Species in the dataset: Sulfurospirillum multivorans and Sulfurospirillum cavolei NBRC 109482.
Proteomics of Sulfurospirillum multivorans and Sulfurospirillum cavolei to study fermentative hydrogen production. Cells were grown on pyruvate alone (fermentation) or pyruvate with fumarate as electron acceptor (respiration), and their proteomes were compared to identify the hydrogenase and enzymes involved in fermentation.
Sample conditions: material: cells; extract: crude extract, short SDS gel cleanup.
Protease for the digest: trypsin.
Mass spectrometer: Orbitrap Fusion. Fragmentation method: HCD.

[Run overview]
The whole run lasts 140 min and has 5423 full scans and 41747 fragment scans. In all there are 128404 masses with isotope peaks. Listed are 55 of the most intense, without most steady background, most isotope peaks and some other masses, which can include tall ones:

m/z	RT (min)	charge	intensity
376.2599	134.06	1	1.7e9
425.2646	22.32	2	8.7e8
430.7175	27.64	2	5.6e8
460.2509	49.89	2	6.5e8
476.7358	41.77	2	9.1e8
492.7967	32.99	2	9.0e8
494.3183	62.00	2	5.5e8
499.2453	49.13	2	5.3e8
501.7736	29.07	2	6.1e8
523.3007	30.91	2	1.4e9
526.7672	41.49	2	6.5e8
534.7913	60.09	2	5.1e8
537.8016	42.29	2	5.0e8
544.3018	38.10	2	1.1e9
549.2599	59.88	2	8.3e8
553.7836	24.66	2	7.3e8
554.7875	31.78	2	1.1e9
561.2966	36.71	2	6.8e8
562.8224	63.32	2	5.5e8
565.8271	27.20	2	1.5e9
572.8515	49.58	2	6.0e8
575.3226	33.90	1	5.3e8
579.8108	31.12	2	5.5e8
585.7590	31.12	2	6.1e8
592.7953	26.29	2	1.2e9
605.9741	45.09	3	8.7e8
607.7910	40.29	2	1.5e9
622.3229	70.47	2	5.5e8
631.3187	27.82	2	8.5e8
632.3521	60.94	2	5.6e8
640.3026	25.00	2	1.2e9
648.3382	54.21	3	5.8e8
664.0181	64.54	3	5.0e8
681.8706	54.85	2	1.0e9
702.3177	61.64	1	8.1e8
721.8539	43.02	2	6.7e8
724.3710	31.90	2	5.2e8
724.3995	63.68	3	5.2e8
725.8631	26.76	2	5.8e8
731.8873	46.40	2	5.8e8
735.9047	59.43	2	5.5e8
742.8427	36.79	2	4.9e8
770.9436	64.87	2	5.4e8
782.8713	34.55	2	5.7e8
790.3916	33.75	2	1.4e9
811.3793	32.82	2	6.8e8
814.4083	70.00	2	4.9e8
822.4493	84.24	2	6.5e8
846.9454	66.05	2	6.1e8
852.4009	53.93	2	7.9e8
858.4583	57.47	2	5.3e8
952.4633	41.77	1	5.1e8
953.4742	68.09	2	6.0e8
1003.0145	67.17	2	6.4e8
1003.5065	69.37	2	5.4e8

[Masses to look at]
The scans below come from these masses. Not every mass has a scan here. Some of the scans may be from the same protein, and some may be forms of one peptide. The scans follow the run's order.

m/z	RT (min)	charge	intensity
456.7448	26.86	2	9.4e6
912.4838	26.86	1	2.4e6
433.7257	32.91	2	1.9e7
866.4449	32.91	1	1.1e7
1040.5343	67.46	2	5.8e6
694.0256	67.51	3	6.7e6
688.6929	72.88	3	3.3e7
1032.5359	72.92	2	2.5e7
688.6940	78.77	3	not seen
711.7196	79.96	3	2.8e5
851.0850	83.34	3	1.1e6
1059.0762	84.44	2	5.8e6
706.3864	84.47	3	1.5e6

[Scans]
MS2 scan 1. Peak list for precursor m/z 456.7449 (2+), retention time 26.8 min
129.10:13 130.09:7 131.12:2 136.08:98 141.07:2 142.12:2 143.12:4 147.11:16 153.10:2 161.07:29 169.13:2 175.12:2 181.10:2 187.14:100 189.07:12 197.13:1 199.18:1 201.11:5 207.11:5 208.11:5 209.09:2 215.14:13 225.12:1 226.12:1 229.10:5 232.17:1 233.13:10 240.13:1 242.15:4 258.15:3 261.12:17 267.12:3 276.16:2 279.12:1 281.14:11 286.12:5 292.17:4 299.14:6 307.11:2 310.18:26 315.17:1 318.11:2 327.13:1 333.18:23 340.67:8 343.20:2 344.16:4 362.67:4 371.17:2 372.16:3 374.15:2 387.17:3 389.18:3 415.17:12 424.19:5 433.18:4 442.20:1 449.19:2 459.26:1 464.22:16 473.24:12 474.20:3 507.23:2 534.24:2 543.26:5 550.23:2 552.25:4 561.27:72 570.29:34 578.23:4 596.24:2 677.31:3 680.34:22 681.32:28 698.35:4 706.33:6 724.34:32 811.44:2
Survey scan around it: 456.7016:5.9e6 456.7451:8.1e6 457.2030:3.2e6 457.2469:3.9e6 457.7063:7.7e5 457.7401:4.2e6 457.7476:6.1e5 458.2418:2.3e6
Suggested sequence: TLQPYYK [99%]
Ions assigned:
129.10: y1-H2O+
130.09: y1-NH3+
136.08: imm. Y
147.11: y1+
187.14: a2+
197.13: b2-H2O+
215.14: b2+
226.12: internal-QP
233.13: internal-PY-CO
242.15: internal-LQ
261.12: internal-PY
292.17: y2-H2O+
299.14: internal-YY-CO
310.18: y2+
327.13: internal-YY
343.20: b3+
389.18: internal-QPY
424.19: internal-PYY
473.24: y3+
552.25: internal-QPYY
570.29: y4+
681.32: y5-NH3+
698.35: y5+
811.44: y6+

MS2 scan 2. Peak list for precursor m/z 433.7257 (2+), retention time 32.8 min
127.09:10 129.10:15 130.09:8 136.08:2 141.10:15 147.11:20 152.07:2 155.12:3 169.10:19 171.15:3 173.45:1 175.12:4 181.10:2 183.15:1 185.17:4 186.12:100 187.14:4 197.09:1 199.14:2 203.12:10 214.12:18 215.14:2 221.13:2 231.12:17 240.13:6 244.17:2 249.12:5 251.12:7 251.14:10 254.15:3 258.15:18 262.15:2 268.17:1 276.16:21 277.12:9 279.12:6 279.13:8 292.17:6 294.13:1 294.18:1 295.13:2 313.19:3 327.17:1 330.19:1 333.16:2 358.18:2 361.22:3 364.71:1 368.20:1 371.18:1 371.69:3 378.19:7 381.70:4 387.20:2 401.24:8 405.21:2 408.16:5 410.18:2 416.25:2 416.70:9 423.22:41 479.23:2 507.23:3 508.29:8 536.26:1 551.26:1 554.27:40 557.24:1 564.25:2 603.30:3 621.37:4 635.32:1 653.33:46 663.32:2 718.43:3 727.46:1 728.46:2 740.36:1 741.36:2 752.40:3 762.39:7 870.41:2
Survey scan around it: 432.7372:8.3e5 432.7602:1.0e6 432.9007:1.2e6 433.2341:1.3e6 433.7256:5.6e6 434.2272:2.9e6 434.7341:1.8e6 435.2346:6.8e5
Suggested sequence: NVVMFEK [99%]
Ions assigned:
129.10: y1-H2O+
130.09: y1-NH3+
147.11: y1+
171.15: internal-VV-CO
186.12: a2+
197.09: b2-NH3+
199.14: internal-VV
203.12: internal-VM-CO
214.12: b2+
231.12: internal-VM
249.12: internal-FE-CO
251.12: internal-MF-CO
258.15: y2-H2O+
276.16: y2+
277.12: internal-FE
279.12: internal-MF
313.19: b3+
327.17: y5++
330.19: internal-VVM
378.19: internal-VMF
405.21: y3-H2O+
408.16: internal-MFE
423.22: y3+
507.23: internal-VMFE
536.26: y4-H2O+
554.27: y4+
635.32: y5-H2O+
653.33: y5+
752.40: y6+

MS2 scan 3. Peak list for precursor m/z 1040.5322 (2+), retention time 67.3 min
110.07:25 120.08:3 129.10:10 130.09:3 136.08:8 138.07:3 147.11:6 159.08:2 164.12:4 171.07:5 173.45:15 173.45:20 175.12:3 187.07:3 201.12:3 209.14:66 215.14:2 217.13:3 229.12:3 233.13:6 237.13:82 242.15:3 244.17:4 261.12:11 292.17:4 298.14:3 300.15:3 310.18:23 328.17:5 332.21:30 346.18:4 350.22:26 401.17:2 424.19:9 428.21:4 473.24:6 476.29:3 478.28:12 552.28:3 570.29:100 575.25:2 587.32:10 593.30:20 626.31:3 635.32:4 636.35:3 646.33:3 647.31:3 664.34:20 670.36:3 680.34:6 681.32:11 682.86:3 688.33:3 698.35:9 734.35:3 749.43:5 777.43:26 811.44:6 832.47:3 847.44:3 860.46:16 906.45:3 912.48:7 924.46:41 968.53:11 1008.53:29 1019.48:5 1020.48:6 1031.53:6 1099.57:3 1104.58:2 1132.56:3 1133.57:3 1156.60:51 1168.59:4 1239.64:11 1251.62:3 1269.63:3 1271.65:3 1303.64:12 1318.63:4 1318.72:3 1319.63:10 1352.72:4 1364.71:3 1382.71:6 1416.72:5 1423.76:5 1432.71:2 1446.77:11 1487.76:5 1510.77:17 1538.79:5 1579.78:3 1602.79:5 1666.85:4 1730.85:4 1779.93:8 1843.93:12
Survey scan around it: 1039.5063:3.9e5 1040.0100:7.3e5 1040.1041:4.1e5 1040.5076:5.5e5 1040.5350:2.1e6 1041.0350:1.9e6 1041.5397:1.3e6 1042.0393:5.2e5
Relative to scan 1, the neutral mass is about 1167.57 Da heavier. The peaks in common include that scan's y1+, y2+, y3+, y4+, y5+ and y6+. Moved by the same mass: scan 1's b2+ to 1382.71 (b12+ here), b3+ to 1510.77 (b13+ here).
Suggested sequence: HVIQDALM[Oxidation]PFTLQPYYK [99%]
Ions assigned:
110.07: imm. H
120.08: imm. F
129.10: y1-H2O+
130.09: y1-NH3+
136.08: imm. Y
147.11: y1+
159.08: internal-DA-CO
187.07: internal-DA
209.14: a2+
215.14: internal-TL
233.13: internal-PY-CO
237.13: b2+
242.15: internal-IQ
261.12: internal-PY
292.17: y2-H2O+
300.15: internal-DAL
310.18: y2+
328.17: internal-PFT-H2O
332.21: b3-H2O+
346.18: internal-PFT
350.22: b3+
424.19: internal-PYY
428.21: internal-IQDA
473.24: y3+
478.28: b4+
552.28: y4-H2O+
570.29: y4+
587.32: internal-PFTLQ
593.30: b5+
626.31: b11-H2O++
635.32: b11++
636.35: a6+
646.33: b6-H2O+
664.34: b6+
681.32: y5-NH3+
682.86: b12-H2O++
698.35: y5+
749.43: a7+
777.43: b7+
811.44: y6+
860.46: b8-CH4SO+
906.45: b8-H2O+
912.48: y7+
924.46: b8+
1008.53: precursor-CH4SO++
1031.53: precursor-H2O++
1104.58: b10-CH4SO+
1156.60: y9+
1168.59: b10+
1239.64: y10-CH4SO+
1251.62: b11-H2O+
1269.63: b11+
1303.64: y10+
1318.72: b12-CH4SO+
1352.72: y11-CH4SO+
1364.71: b12-H2O+
1382.71: b12+
1416.72: y11+
1423.76: y12-CH4SO+
1446.77: b13-CH4SO+
1487.76: y12+
1510.77: b13+
1538.79: y13-CH4SO+
1602.79: y13+
1666.85: y14-CH4SO+
1730.85: y14+
1779.93: y15-CH4SO+
1843.93: y15+

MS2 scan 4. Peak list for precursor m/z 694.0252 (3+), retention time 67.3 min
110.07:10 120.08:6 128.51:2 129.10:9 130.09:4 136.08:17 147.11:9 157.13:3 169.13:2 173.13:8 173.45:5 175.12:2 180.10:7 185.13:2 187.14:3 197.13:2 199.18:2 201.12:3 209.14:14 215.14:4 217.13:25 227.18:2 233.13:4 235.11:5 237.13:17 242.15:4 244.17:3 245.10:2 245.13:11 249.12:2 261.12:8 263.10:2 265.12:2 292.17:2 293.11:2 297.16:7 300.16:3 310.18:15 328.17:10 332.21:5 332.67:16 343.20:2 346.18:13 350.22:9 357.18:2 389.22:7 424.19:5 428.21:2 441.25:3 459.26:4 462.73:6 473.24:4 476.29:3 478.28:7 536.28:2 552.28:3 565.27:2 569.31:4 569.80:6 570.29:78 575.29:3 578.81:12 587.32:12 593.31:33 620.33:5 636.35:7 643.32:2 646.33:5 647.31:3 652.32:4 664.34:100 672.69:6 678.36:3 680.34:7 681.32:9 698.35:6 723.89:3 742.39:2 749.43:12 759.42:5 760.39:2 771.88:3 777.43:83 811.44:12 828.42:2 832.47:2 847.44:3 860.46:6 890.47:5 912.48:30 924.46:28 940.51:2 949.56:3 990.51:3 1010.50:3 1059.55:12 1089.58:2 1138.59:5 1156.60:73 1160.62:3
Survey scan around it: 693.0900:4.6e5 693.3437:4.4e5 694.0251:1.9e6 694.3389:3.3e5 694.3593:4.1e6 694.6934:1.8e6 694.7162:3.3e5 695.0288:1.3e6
Same neutral mass as scan 3, in a different charge state and at about the same time. Shared peaks include that scan's y1+, y2+, y3+, y4+, y5+, y6+, y7+ and y9+.
Suggested sequence: HVIQDALM[Oxidation]PFTLQPYYK [99%]
Ions assigned:
110.07: imm. H
120.08: imm. F
129.10: y1-H2O+
130.09: y1-NH3+
136.08: imm. Y
147.11: y1+
157.13: internal-AL-CO
185.13: internal-AL
187.14: internal-TL-CO
197.13: internal-TL-H2O
209.14: a2+
215.14: internal-TL
217.13: internal-PF-CO
233.13: internal-PY-CO
237.13: b2+
242.15: internal-IQ
245.10: internal-M[Oxidation]P
245.13: internal-PF
249.12: internal-FT
261.12: internal-PY
292.17: y2-H2O+
297.16: b5++
300.16: internal-DAL
310.18: y2+
328.17: internal-PFT-H2O
332.21: b3-H2O+
332.67: b6++
343.20: internal-TLQ
346.18: internal-PFT
350.22: b3+
357.18: internal-IQD
389.22: b7++
424.19: internal-PYY
428.21: internal-IQDA
459.26: internal-PFTL
462.73: b8++
473.24: y3+
478.28: b4+
552.28: y4-H2O+
569.80: y9-H2O++
570.29: y4+
575.29: b5-H2O+
578.81: y9++
587.32: internal-PFTLQ
593.31: b5+
620.33: y10-CH4SO++
636.35: a6+
643.32: y10-H2O++
646.33: b6-H2O+
647.31: b6-NH3+
652.32: y10++
664.34: b6+
672.69: precursor-CH4SO+++
681.32: y5-NH3+
698.35: y5+
749.43: a7+
759.42: b7-H2O+
760.39: b7-NH3+
777.43: b7+
811.44: y6+
860.46: b8-CH4SO+
912.48: y7+
924.46: b8+
1059.55: y8+
1138.59: y9-H2O+
1156.60: y9+

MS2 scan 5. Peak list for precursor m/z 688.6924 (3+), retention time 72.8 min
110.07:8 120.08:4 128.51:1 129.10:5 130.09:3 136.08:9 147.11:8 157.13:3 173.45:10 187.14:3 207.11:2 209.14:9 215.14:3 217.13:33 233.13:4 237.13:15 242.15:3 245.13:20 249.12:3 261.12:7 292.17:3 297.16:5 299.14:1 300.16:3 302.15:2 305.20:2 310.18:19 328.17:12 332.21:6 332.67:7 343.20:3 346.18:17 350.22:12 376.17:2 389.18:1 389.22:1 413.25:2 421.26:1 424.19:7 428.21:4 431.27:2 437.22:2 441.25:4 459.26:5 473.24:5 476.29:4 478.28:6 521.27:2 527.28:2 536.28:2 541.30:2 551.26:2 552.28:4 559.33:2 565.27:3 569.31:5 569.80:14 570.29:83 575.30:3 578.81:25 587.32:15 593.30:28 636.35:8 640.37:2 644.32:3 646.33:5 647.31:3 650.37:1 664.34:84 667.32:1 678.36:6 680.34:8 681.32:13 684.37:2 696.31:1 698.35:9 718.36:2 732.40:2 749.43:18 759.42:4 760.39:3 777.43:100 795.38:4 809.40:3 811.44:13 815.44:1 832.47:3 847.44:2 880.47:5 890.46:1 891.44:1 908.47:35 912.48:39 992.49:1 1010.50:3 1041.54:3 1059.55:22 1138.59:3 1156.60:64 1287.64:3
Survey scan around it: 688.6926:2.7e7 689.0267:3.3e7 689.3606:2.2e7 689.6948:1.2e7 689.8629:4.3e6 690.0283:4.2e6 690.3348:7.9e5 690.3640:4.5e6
Relative to scan 3, this peptide measures about 15.99 Da lighter. The peaks in common include that scan's y1+, y2+, y3+, y4+, y5+, y6+, y7+ and y9+. Shifted by that mass: scan 3's b8+ to 908.47, y10+ to 1287.64.
Suggested sequence: HVIQDALMPFTLQPYYK [99%]
Ions assigned:
110.07: imm. H
120.08: imm. F
129.10: y1-H2O+
130.09: y1-NH3+
136.08: imm. Y
147.11: y1+
187.14: internal-TL-CO
209.14: a2+
215.14: internal-TL
217.13: internal-PF-CO
233.13: internal-PY-CO
237.13: b2+
242.15: internal-IQ
245.13: internal-PF
249.12: internal-FT
261.12: internal-PY
292.17: y2-H2O+
297.16: b5++
300.16: internal-DAL
310.18: y2+
328.17: internal-PFT-H2O
332.21: b3-H2O+
332.67: b6++
343.20: internal-TLQ
346.18: internal-PFT
350.22: b3+
376.17: internal-MPF
389.18: internal-QPY
389.22: b7++
424.19: internal-PYY
428.21: internal-IQDA
459.26: internal-PFTL
473.24: y3+
478.28: b4+
521.27: y8-H2O++
552.28: y4-H2O+
569.80: y9-H2O++
570.29: y4+
575.30: b5-H2O+
578.81: y9++
587.32: internal-PFTLQ
593.30: b5+
636.35: a6+
644.32: y10++
646.33: b6-H2O+
647.31: b6-NH3+
664.34: b6+
681.32: y5-NH3+
684.37: internal-PFTLQP
698.35: y5+
749.43: a7+
759.42: b7-H2O+
760.39: b7-NH3+
777.43: b7+
811.44: y6+
880.47: a8+
890.46: b8-H2O+
891.44: b8-NH3+
908.47: b8+
912.48: y7+
1041.54: y8-H2O+
1059.55: y8+
1138.59: y9-H2O+
1156.60: y9+
1287.64: y10+

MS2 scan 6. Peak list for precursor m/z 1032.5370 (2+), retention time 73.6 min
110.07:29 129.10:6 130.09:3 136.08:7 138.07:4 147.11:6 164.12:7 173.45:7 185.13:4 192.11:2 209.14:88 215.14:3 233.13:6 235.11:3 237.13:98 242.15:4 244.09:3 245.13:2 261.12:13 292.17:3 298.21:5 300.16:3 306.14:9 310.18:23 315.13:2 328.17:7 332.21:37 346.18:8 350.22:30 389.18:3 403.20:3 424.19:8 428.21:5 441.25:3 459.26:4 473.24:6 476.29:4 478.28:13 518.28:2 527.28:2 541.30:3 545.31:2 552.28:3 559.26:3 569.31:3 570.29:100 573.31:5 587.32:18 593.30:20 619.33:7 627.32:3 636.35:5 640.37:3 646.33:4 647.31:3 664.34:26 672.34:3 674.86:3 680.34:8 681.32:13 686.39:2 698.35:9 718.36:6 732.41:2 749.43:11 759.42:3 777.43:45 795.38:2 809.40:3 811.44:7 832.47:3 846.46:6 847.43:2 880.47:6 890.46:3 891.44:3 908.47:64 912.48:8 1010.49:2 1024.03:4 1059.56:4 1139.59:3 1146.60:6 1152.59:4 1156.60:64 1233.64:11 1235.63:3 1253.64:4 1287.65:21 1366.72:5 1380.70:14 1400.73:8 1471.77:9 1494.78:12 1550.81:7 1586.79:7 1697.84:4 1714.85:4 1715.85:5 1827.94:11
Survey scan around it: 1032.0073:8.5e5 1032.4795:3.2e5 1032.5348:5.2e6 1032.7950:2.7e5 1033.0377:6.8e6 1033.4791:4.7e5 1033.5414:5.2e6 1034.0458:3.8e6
Same neutral mass as scan 5, in a different charge state. Shared peaks include scan 5's y2+, y3+, y4+, y5+, y6+, y7+, y9+ and y10+.
Suggested sequence: HVIQDALMPFTLQPYYK [99%]
Ions assigned:
110.07: imm. H
129.10: y1-H2O+
130.09: y1-NH3+
136.08: imm. Y
147.11: y1+
185.13: internal-AL
209.14: a2+
215.14: internal-TL
233.13: internal-PY-CO
237.13: b2+
242.15: internal-IQ
244.09: internal-QD
245.13: internal-PF
261.12: internal-PY
292.17: y2-H2O+
300.16: internal-DAL
310.18: y2+
315.13: internal-QDA
328.17: internal-PFT-H2O
332.21: b3-H2O+
346.18: internal-PFT
350.22: b3+
389.18: internal-QPY
424.19: internal-PYY
428.21: internal-IQDA
459.26: internal-PFTL
473.24: y3+
478.28: b4+
552.28: y4-H2O+
570.29: y4+
587.32: internal-PFTLQ
593.30: b5+
627.32: b11++
636.35: a6+
646.33: b6-H2O+
647.31: b6-NH3+
664.34: b6+
674.86: b12-H2O++
681.32: y5-NH3+
698.35: y5+
749.43: a7+
759.42: b7-H2O+
777.43: b7+
811.44: y6+
880.47: a8+
890.46: b8-H2O+
891.44: b8-NH3+
908.47: b8+
912.48: y7+
1024.03: precursor-NH3++
1139.59: y9-NH3+
1152.59: b10+
1156.60: y9+
1235.63: b11-H2O+
1253.64: b11+
1287.65: y10+
1366.72: b12+
1400.73: y11+
1471.77: y12+
1494.78: b13+
1586.79: y13+
1697.84: y14-NH3+
1714.85: y14+
1715.85: y14+ 13C
1827.94: y15+

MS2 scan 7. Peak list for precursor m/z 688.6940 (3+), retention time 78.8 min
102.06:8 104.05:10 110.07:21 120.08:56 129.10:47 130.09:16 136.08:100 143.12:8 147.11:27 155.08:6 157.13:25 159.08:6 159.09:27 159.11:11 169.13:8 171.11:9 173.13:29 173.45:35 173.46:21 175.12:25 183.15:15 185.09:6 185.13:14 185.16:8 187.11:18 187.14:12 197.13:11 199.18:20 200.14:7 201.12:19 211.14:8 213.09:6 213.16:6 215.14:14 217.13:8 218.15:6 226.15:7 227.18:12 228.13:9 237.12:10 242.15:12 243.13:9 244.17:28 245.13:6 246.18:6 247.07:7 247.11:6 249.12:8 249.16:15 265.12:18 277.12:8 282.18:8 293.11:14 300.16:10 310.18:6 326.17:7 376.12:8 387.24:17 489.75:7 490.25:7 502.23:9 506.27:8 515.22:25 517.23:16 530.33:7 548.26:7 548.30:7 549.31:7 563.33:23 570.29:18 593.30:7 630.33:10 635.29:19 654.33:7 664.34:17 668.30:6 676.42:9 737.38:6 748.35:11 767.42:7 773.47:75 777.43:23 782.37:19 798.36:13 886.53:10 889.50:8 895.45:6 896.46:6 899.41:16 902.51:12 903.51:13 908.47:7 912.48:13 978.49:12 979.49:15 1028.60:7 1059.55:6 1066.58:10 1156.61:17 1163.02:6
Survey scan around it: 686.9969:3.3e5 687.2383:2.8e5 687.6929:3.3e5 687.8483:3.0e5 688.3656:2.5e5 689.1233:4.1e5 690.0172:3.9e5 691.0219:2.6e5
Same neutral mass as scan 6, at another charge, but 5 min later. Recurring here: scan 6's b6+, b7+, b8+, y1+, y2+, y4+, y7+ and y9+.
Suggested sequence: HVIQDALMPFTLQPYYK [99%]
Ions assigned:
104.05: imm. M
110.07: imm. H
120.08: imm. F
129.10: y1-H2O+
130.09: y1-NH3+
136.08: imm. Y
147.11: y1+
237.12: y3++
300.16: internal-DAL
310.18: y2+
570.29: y4+
593.30: b5+
664.34: b6+
777.43: b7+
895.45: y7-NH3+
896.46: y7-NH3+ 13C
908.47: b8+
912.48: y7+
1059.55: y8+
1156.61: y9+

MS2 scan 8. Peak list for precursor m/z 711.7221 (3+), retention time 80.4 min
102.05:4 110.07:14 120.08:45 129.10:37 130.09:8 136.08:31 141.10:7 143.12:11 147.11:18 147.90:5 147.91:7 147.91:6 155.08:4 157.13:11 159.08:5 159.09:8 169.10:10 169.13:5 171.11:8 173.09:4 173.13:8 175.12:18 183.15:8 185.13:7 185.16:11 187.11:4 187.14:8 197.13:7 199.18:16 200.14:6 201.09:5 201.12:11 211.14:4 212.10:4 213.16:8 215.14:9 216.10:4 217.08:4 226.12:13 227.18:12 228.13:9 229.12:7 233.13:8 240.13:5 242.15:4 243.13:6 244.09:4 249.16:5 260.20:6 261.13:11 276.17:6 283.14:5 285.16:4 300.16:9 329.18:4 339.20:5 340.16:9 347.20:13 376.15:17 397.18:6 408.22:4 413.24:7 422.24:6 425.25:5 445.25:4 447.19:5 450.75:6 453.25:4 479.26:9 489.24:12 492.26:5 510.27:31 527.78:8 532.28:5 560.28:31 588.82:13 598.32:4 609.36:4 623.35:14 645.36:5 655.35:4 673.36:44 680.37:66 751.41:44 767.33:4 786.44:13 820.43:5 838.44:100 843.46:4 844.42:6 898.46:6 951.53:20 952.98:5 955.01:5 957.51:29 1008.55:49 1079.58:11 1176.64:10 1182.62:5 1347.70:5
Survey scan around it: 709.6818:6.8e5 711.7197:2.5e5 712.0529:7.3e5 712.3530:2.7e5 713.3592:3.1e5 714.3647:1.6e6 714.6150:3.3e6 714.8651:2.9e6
Suggested sequence: M[Oxidation]LDLAIIGGGPAGLSAGLYATR [90%]
Ions assigned:
136.08: imm. Y
141.10: internal-PA-CO
143.12: internal-IG-CO
155.08: internal-GP
157.13: internal-LA-CO
159.08: internal-SA
169.10: internal-PA
171.11: internal-IG
173.09: internal-AT
173.13: internal-LS-CO
175.12: y1+
185.13: internal-LA
197.13: b2-CH4SO+
199.18: internal-II-CO
201.12: internal-LS
212.10: internal-GGP
216.10: internal-SAG
226.12: internal-GPA
227.18: internal-II
228.13: internal-IGG
229.12: internal-LD
233.13: a2+
242.15: internal-AGL
261.13: b2+
276.17: y2+
283.14: internal-GGPA
285.16: internal-IGGG
300.16: internal-DLA
329.18: internal-AGLS
339.20: internal-PAGL
347.20: y3+
376.15: b3+
413.24: internal-LDLA
489.24: b4+
492.26: y4-H2O+
510.27: y4+
532.28: a5+
560.28: b5+
588.82: y12++
609.36: b6-CH4SO+
623.35: y5+
645.36: a6+
655.35: b6-H2O+
673.36: b6+
680.37: y6+
751.41: y7+
786.44: b7+
820.43: y8-H2O+
838.44: y8+
843.46: b8+
951.53: y9+
957.51: b10+
1008.55: y10+
1079.58: y11+
1176.64: y12+
1182.62: b13+
1347.70: y15+

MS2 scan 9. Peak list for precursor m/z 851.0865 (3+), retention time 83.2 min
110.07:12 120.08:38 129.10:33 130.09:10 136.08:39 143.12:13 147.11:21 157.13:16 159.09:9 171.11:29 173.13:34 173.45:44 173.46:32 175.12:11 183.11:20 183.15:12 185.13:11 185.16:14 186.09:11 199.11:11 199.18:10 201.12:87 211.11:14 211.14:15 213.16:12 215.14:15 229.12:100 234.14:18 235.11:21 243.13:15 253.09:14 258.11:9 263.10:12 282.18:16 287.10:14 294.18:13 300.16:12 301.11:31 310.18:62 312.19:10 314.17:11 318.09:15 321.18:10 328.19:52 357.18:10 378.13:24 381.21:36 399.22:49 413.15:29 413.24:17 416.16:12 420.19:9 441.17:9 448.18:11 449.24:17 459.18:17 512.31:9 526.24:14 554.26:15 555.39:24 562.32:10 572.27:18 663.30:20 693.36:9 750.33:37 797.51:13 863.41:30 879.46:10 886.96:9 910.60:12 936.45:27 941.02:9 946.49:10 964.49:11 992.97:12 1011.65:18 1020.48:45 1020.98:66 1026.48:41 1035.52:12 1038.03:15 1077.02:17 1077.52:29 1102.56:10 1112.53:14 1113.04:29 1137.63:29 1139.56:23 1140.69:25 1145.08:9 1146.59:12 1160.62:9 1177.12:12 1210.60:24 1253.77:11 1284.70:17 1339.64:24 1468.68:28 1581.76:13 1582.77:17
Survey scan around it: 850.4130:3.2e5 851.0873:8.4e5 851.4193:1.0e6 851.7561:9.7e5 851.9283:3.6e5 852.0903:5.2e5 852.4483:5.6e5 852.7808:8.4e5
Suggested sequence: EVVALGGGDTALEEALYLSHIC[Trioxidation]SR [85%]
Ions assigned:
110.07: imm. H
136.08: imm. Y
175.12: y1+
201.12: a2+
211.11: b2-H2O+
229.12: b2+
287.10: internal-GGGD
310.18: b3-H2O+
314.17: internal-ALE
328.19: b3+
381.21: b4-H2O+
399.22: b4+
413.15: y3+
512.31: b5+
526.24: y4+
663.30: y5+
750.33: y6+
863.41: y7+
1020.48: y19++
1020.98: y19++ 13C
1026.48: y8+
1077.02: y20++
1077.52: y20++ 13C
1112.53: y21++
1113.04: y21++ 13C
1139.56: y9+
1210.60: y10+
1339.64: y11+
1468.68: y12+
1581.76: y13+
1582.77: y13+ 13C

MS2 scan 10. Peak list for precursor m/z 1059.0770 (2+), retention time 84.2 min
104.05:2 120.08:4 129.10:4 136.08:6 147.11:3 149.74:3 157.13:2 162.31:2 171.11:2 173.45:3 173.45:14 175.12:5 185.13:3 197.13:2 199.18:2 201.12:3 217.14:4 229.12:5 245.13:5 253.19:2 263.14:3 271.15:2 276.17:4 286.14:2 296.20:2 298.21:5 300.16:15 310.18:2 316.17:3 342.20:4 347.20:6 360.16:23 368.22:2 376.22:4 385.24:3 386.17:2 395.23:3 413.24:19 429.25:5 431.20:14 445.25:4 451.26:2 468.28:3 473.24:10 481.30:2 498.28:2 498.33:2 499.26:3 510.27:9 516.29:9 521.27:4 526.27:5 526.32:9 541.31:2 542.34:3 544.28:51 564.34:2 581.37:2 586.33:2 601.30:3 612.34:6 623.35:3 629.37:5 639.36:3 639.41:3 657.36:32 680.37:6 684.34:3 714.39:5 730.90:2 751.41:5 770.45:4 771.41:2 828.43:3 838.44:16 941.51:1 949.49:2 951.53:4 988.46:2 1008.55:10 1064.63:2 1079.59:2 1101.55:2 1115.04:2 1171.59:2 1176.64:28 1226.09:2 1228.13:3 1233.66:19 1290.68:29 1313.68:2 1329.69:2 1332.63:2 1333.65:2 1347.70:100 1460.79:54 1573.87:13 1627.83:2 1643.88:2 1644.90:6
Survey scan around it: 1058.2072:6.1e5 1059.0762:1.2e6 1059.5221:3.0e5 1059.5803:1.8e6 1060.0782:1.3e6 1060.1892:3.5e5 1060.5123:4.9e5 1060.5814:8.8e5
Relative to scan 8, this peptide measures about 16.01 Da lighter. Recurring here: scan 8's y6+, y7+, y8+, y9+, y10+, y11+, y12+ and y15+. Moved by the same mass: scan 8's b4+ to 473.24, b5+ to 544.28, b6+ to 657.36, b7+ to 770.45, b10+ to 941.51.
Suggested sequence: MLDLAIIGGGPAGLSAGLYATR [99%]
Ions assigned:
104.05: imm. M
136.08: imm. Y
157.13: internal-LA-CO
171.11: internal-IG
175.12: y1+
185.13: internal-LA
201.12: internal-LS
217.14: a2+
229.12: internal-LD
245.13: b2+
276.17: y2+
298.21: internal-LAI
300.16: internal-DLA
342.20: internal-LDL
347.20: y3+
360.16: b3+
413.24: internal-LDLA
445.25: a4+
473.24: b4+
510.27: y4+
516.29: a5+
526.27: b5-H2O+
544.28: b5+
623.35: y5+
629.37: a6+
639.36: b6-H2O+
657.36: b6+
680.37: y6+
730.90: y16++
751.41: y7+
770.45: b7+
838.44: y8+
941.51: b10+
951.53: y9+
1008.55: y10+
1079.59: y11+
1176.64: y12+
1233.66: y13+
1290.68: y14+
1329.69: y15-H2O+
1347.70: y15+
1460.79: y16+
1573.87: y17+
1644.90: y18+

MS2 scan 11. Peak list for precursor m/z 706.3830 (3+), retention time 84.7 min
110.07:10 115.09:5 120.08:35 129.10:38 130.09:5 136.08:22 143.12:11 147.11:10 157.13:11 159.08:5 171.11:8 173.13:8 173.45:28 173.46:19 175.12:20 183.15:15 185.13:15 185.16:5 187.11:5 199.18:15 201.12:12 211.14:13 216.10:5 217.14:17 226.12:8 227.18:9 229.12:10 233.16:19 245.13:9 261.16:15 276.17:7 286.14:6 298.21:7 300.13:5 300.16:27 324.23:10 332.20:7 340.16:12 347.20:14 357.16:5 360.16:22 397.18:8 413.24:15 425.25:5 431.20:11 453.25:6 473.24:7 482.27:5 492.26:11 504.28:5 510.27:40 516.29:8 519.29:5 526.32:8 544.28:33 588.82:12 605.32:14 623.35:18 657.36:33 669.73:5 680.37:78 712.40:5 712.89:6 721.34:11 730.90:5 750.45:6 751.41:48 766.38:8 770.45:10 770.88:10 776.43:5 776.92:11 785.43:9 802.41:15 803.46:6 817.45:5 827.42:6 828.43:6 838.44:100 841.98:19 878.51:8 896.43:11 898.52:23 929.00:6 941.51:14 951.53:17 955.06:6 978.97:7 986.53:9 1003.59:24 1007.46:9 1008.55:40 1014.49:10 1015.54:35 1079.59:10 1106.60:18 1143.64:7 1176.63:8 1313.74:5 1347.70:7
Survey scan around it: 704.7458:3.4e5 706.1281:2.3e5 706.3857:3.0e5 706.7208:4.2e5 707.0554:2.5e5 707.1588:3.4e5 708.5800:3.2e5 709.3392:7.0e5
The same neutral mass as scan 10, at another charge and at about the same time. Shared peaks include scan 10's y7+, y8+, y9+, y10+, y11+, y12+, y15+ and y16++.
Suggested sequence: MLDLAIIGGGPAGLSAGLYATR [99%]
Ions assigned:
136.08: imm. Y
143.12: internal-IG-CO
157.13: internal-LA-CO
159.08: internal-SA
171.11: internal-IG
173.13: internal-LS-CO
175.12: y1+
185.13: internal-LA
199.18: internal-II-CO
201.12: internal-LS
216.10: internal-SAG
217.14: a2+
226.12: internal-GPA
227.18: internal-II
229.12: internal-LD
245.13: b2+
276.17: y2+
298.21: internal-LAI
300.16: internal-DLA
347.20: y3+
360.16: b3+
413.24: internal-LDLA
473.24: b4+
492.26: y4-H2O+
510.27: y4+
516.29: a5+
544.28: b5+
588.82: y12++
623.35: y5+
657.36: b6+
680.37: y6+
730.90: y16++
751.41: y7+
770.45: b7+
838.44: y8+
941.51: b10+
951.53: y9+
1008.55: y10+
1079.59: y11+
1176.63: y12+
1347.70: y15+

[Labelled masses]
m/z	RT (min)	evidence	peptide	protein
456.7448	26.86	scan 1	TLQPYYK	frdA
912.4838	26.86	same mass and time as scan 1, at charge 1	TLQPYYK	frdA
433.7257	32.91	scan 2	NVVMFEK	trxB
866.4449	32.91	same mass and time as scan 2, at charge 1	NVVMFEK	trxB
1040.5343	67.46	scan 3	HVIQDALM[Oxidation]PFTLQPYYK	frdA
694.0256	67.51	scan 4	HVIQDALM[Oxidation]PFTLQPYYK	frdA
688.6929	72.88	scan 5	HVIQDALMPFTLQPYYK	frdA
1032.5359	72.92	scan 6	HVIQDALMPFTLQPYYK	frdA
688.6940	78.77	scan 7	HVIQDALMPFTLQPYYK	frdA
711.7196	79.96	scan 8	M[Oxidation]LDLAIIGGGPAGLSAGLYATR	trxB
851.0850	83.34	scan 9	EVVALGGGDTALEEALYLSHIC[Trioxidation]SR	a variant or close relative of trxB
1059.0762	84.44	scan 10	MLDLAIIGGGPAGLSAGLYATR	trxB
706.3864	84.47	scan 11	MLDLAIIGGGPAGLSAGLYATR	trxB

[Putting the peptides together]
- Scans 1, 3, 4, 5, 6 and 7: 2 peptides of Fumarate reductase flavoprotein subunit (frdA, A0AA86AJI6). These scans cover residues 635-651 of its 661 residues.
- Scans 2, 8, 9, 10 and 11: 3 peptides of Thioredoxin reductase (trxB, A0AA86DYC2) or of its close relatives.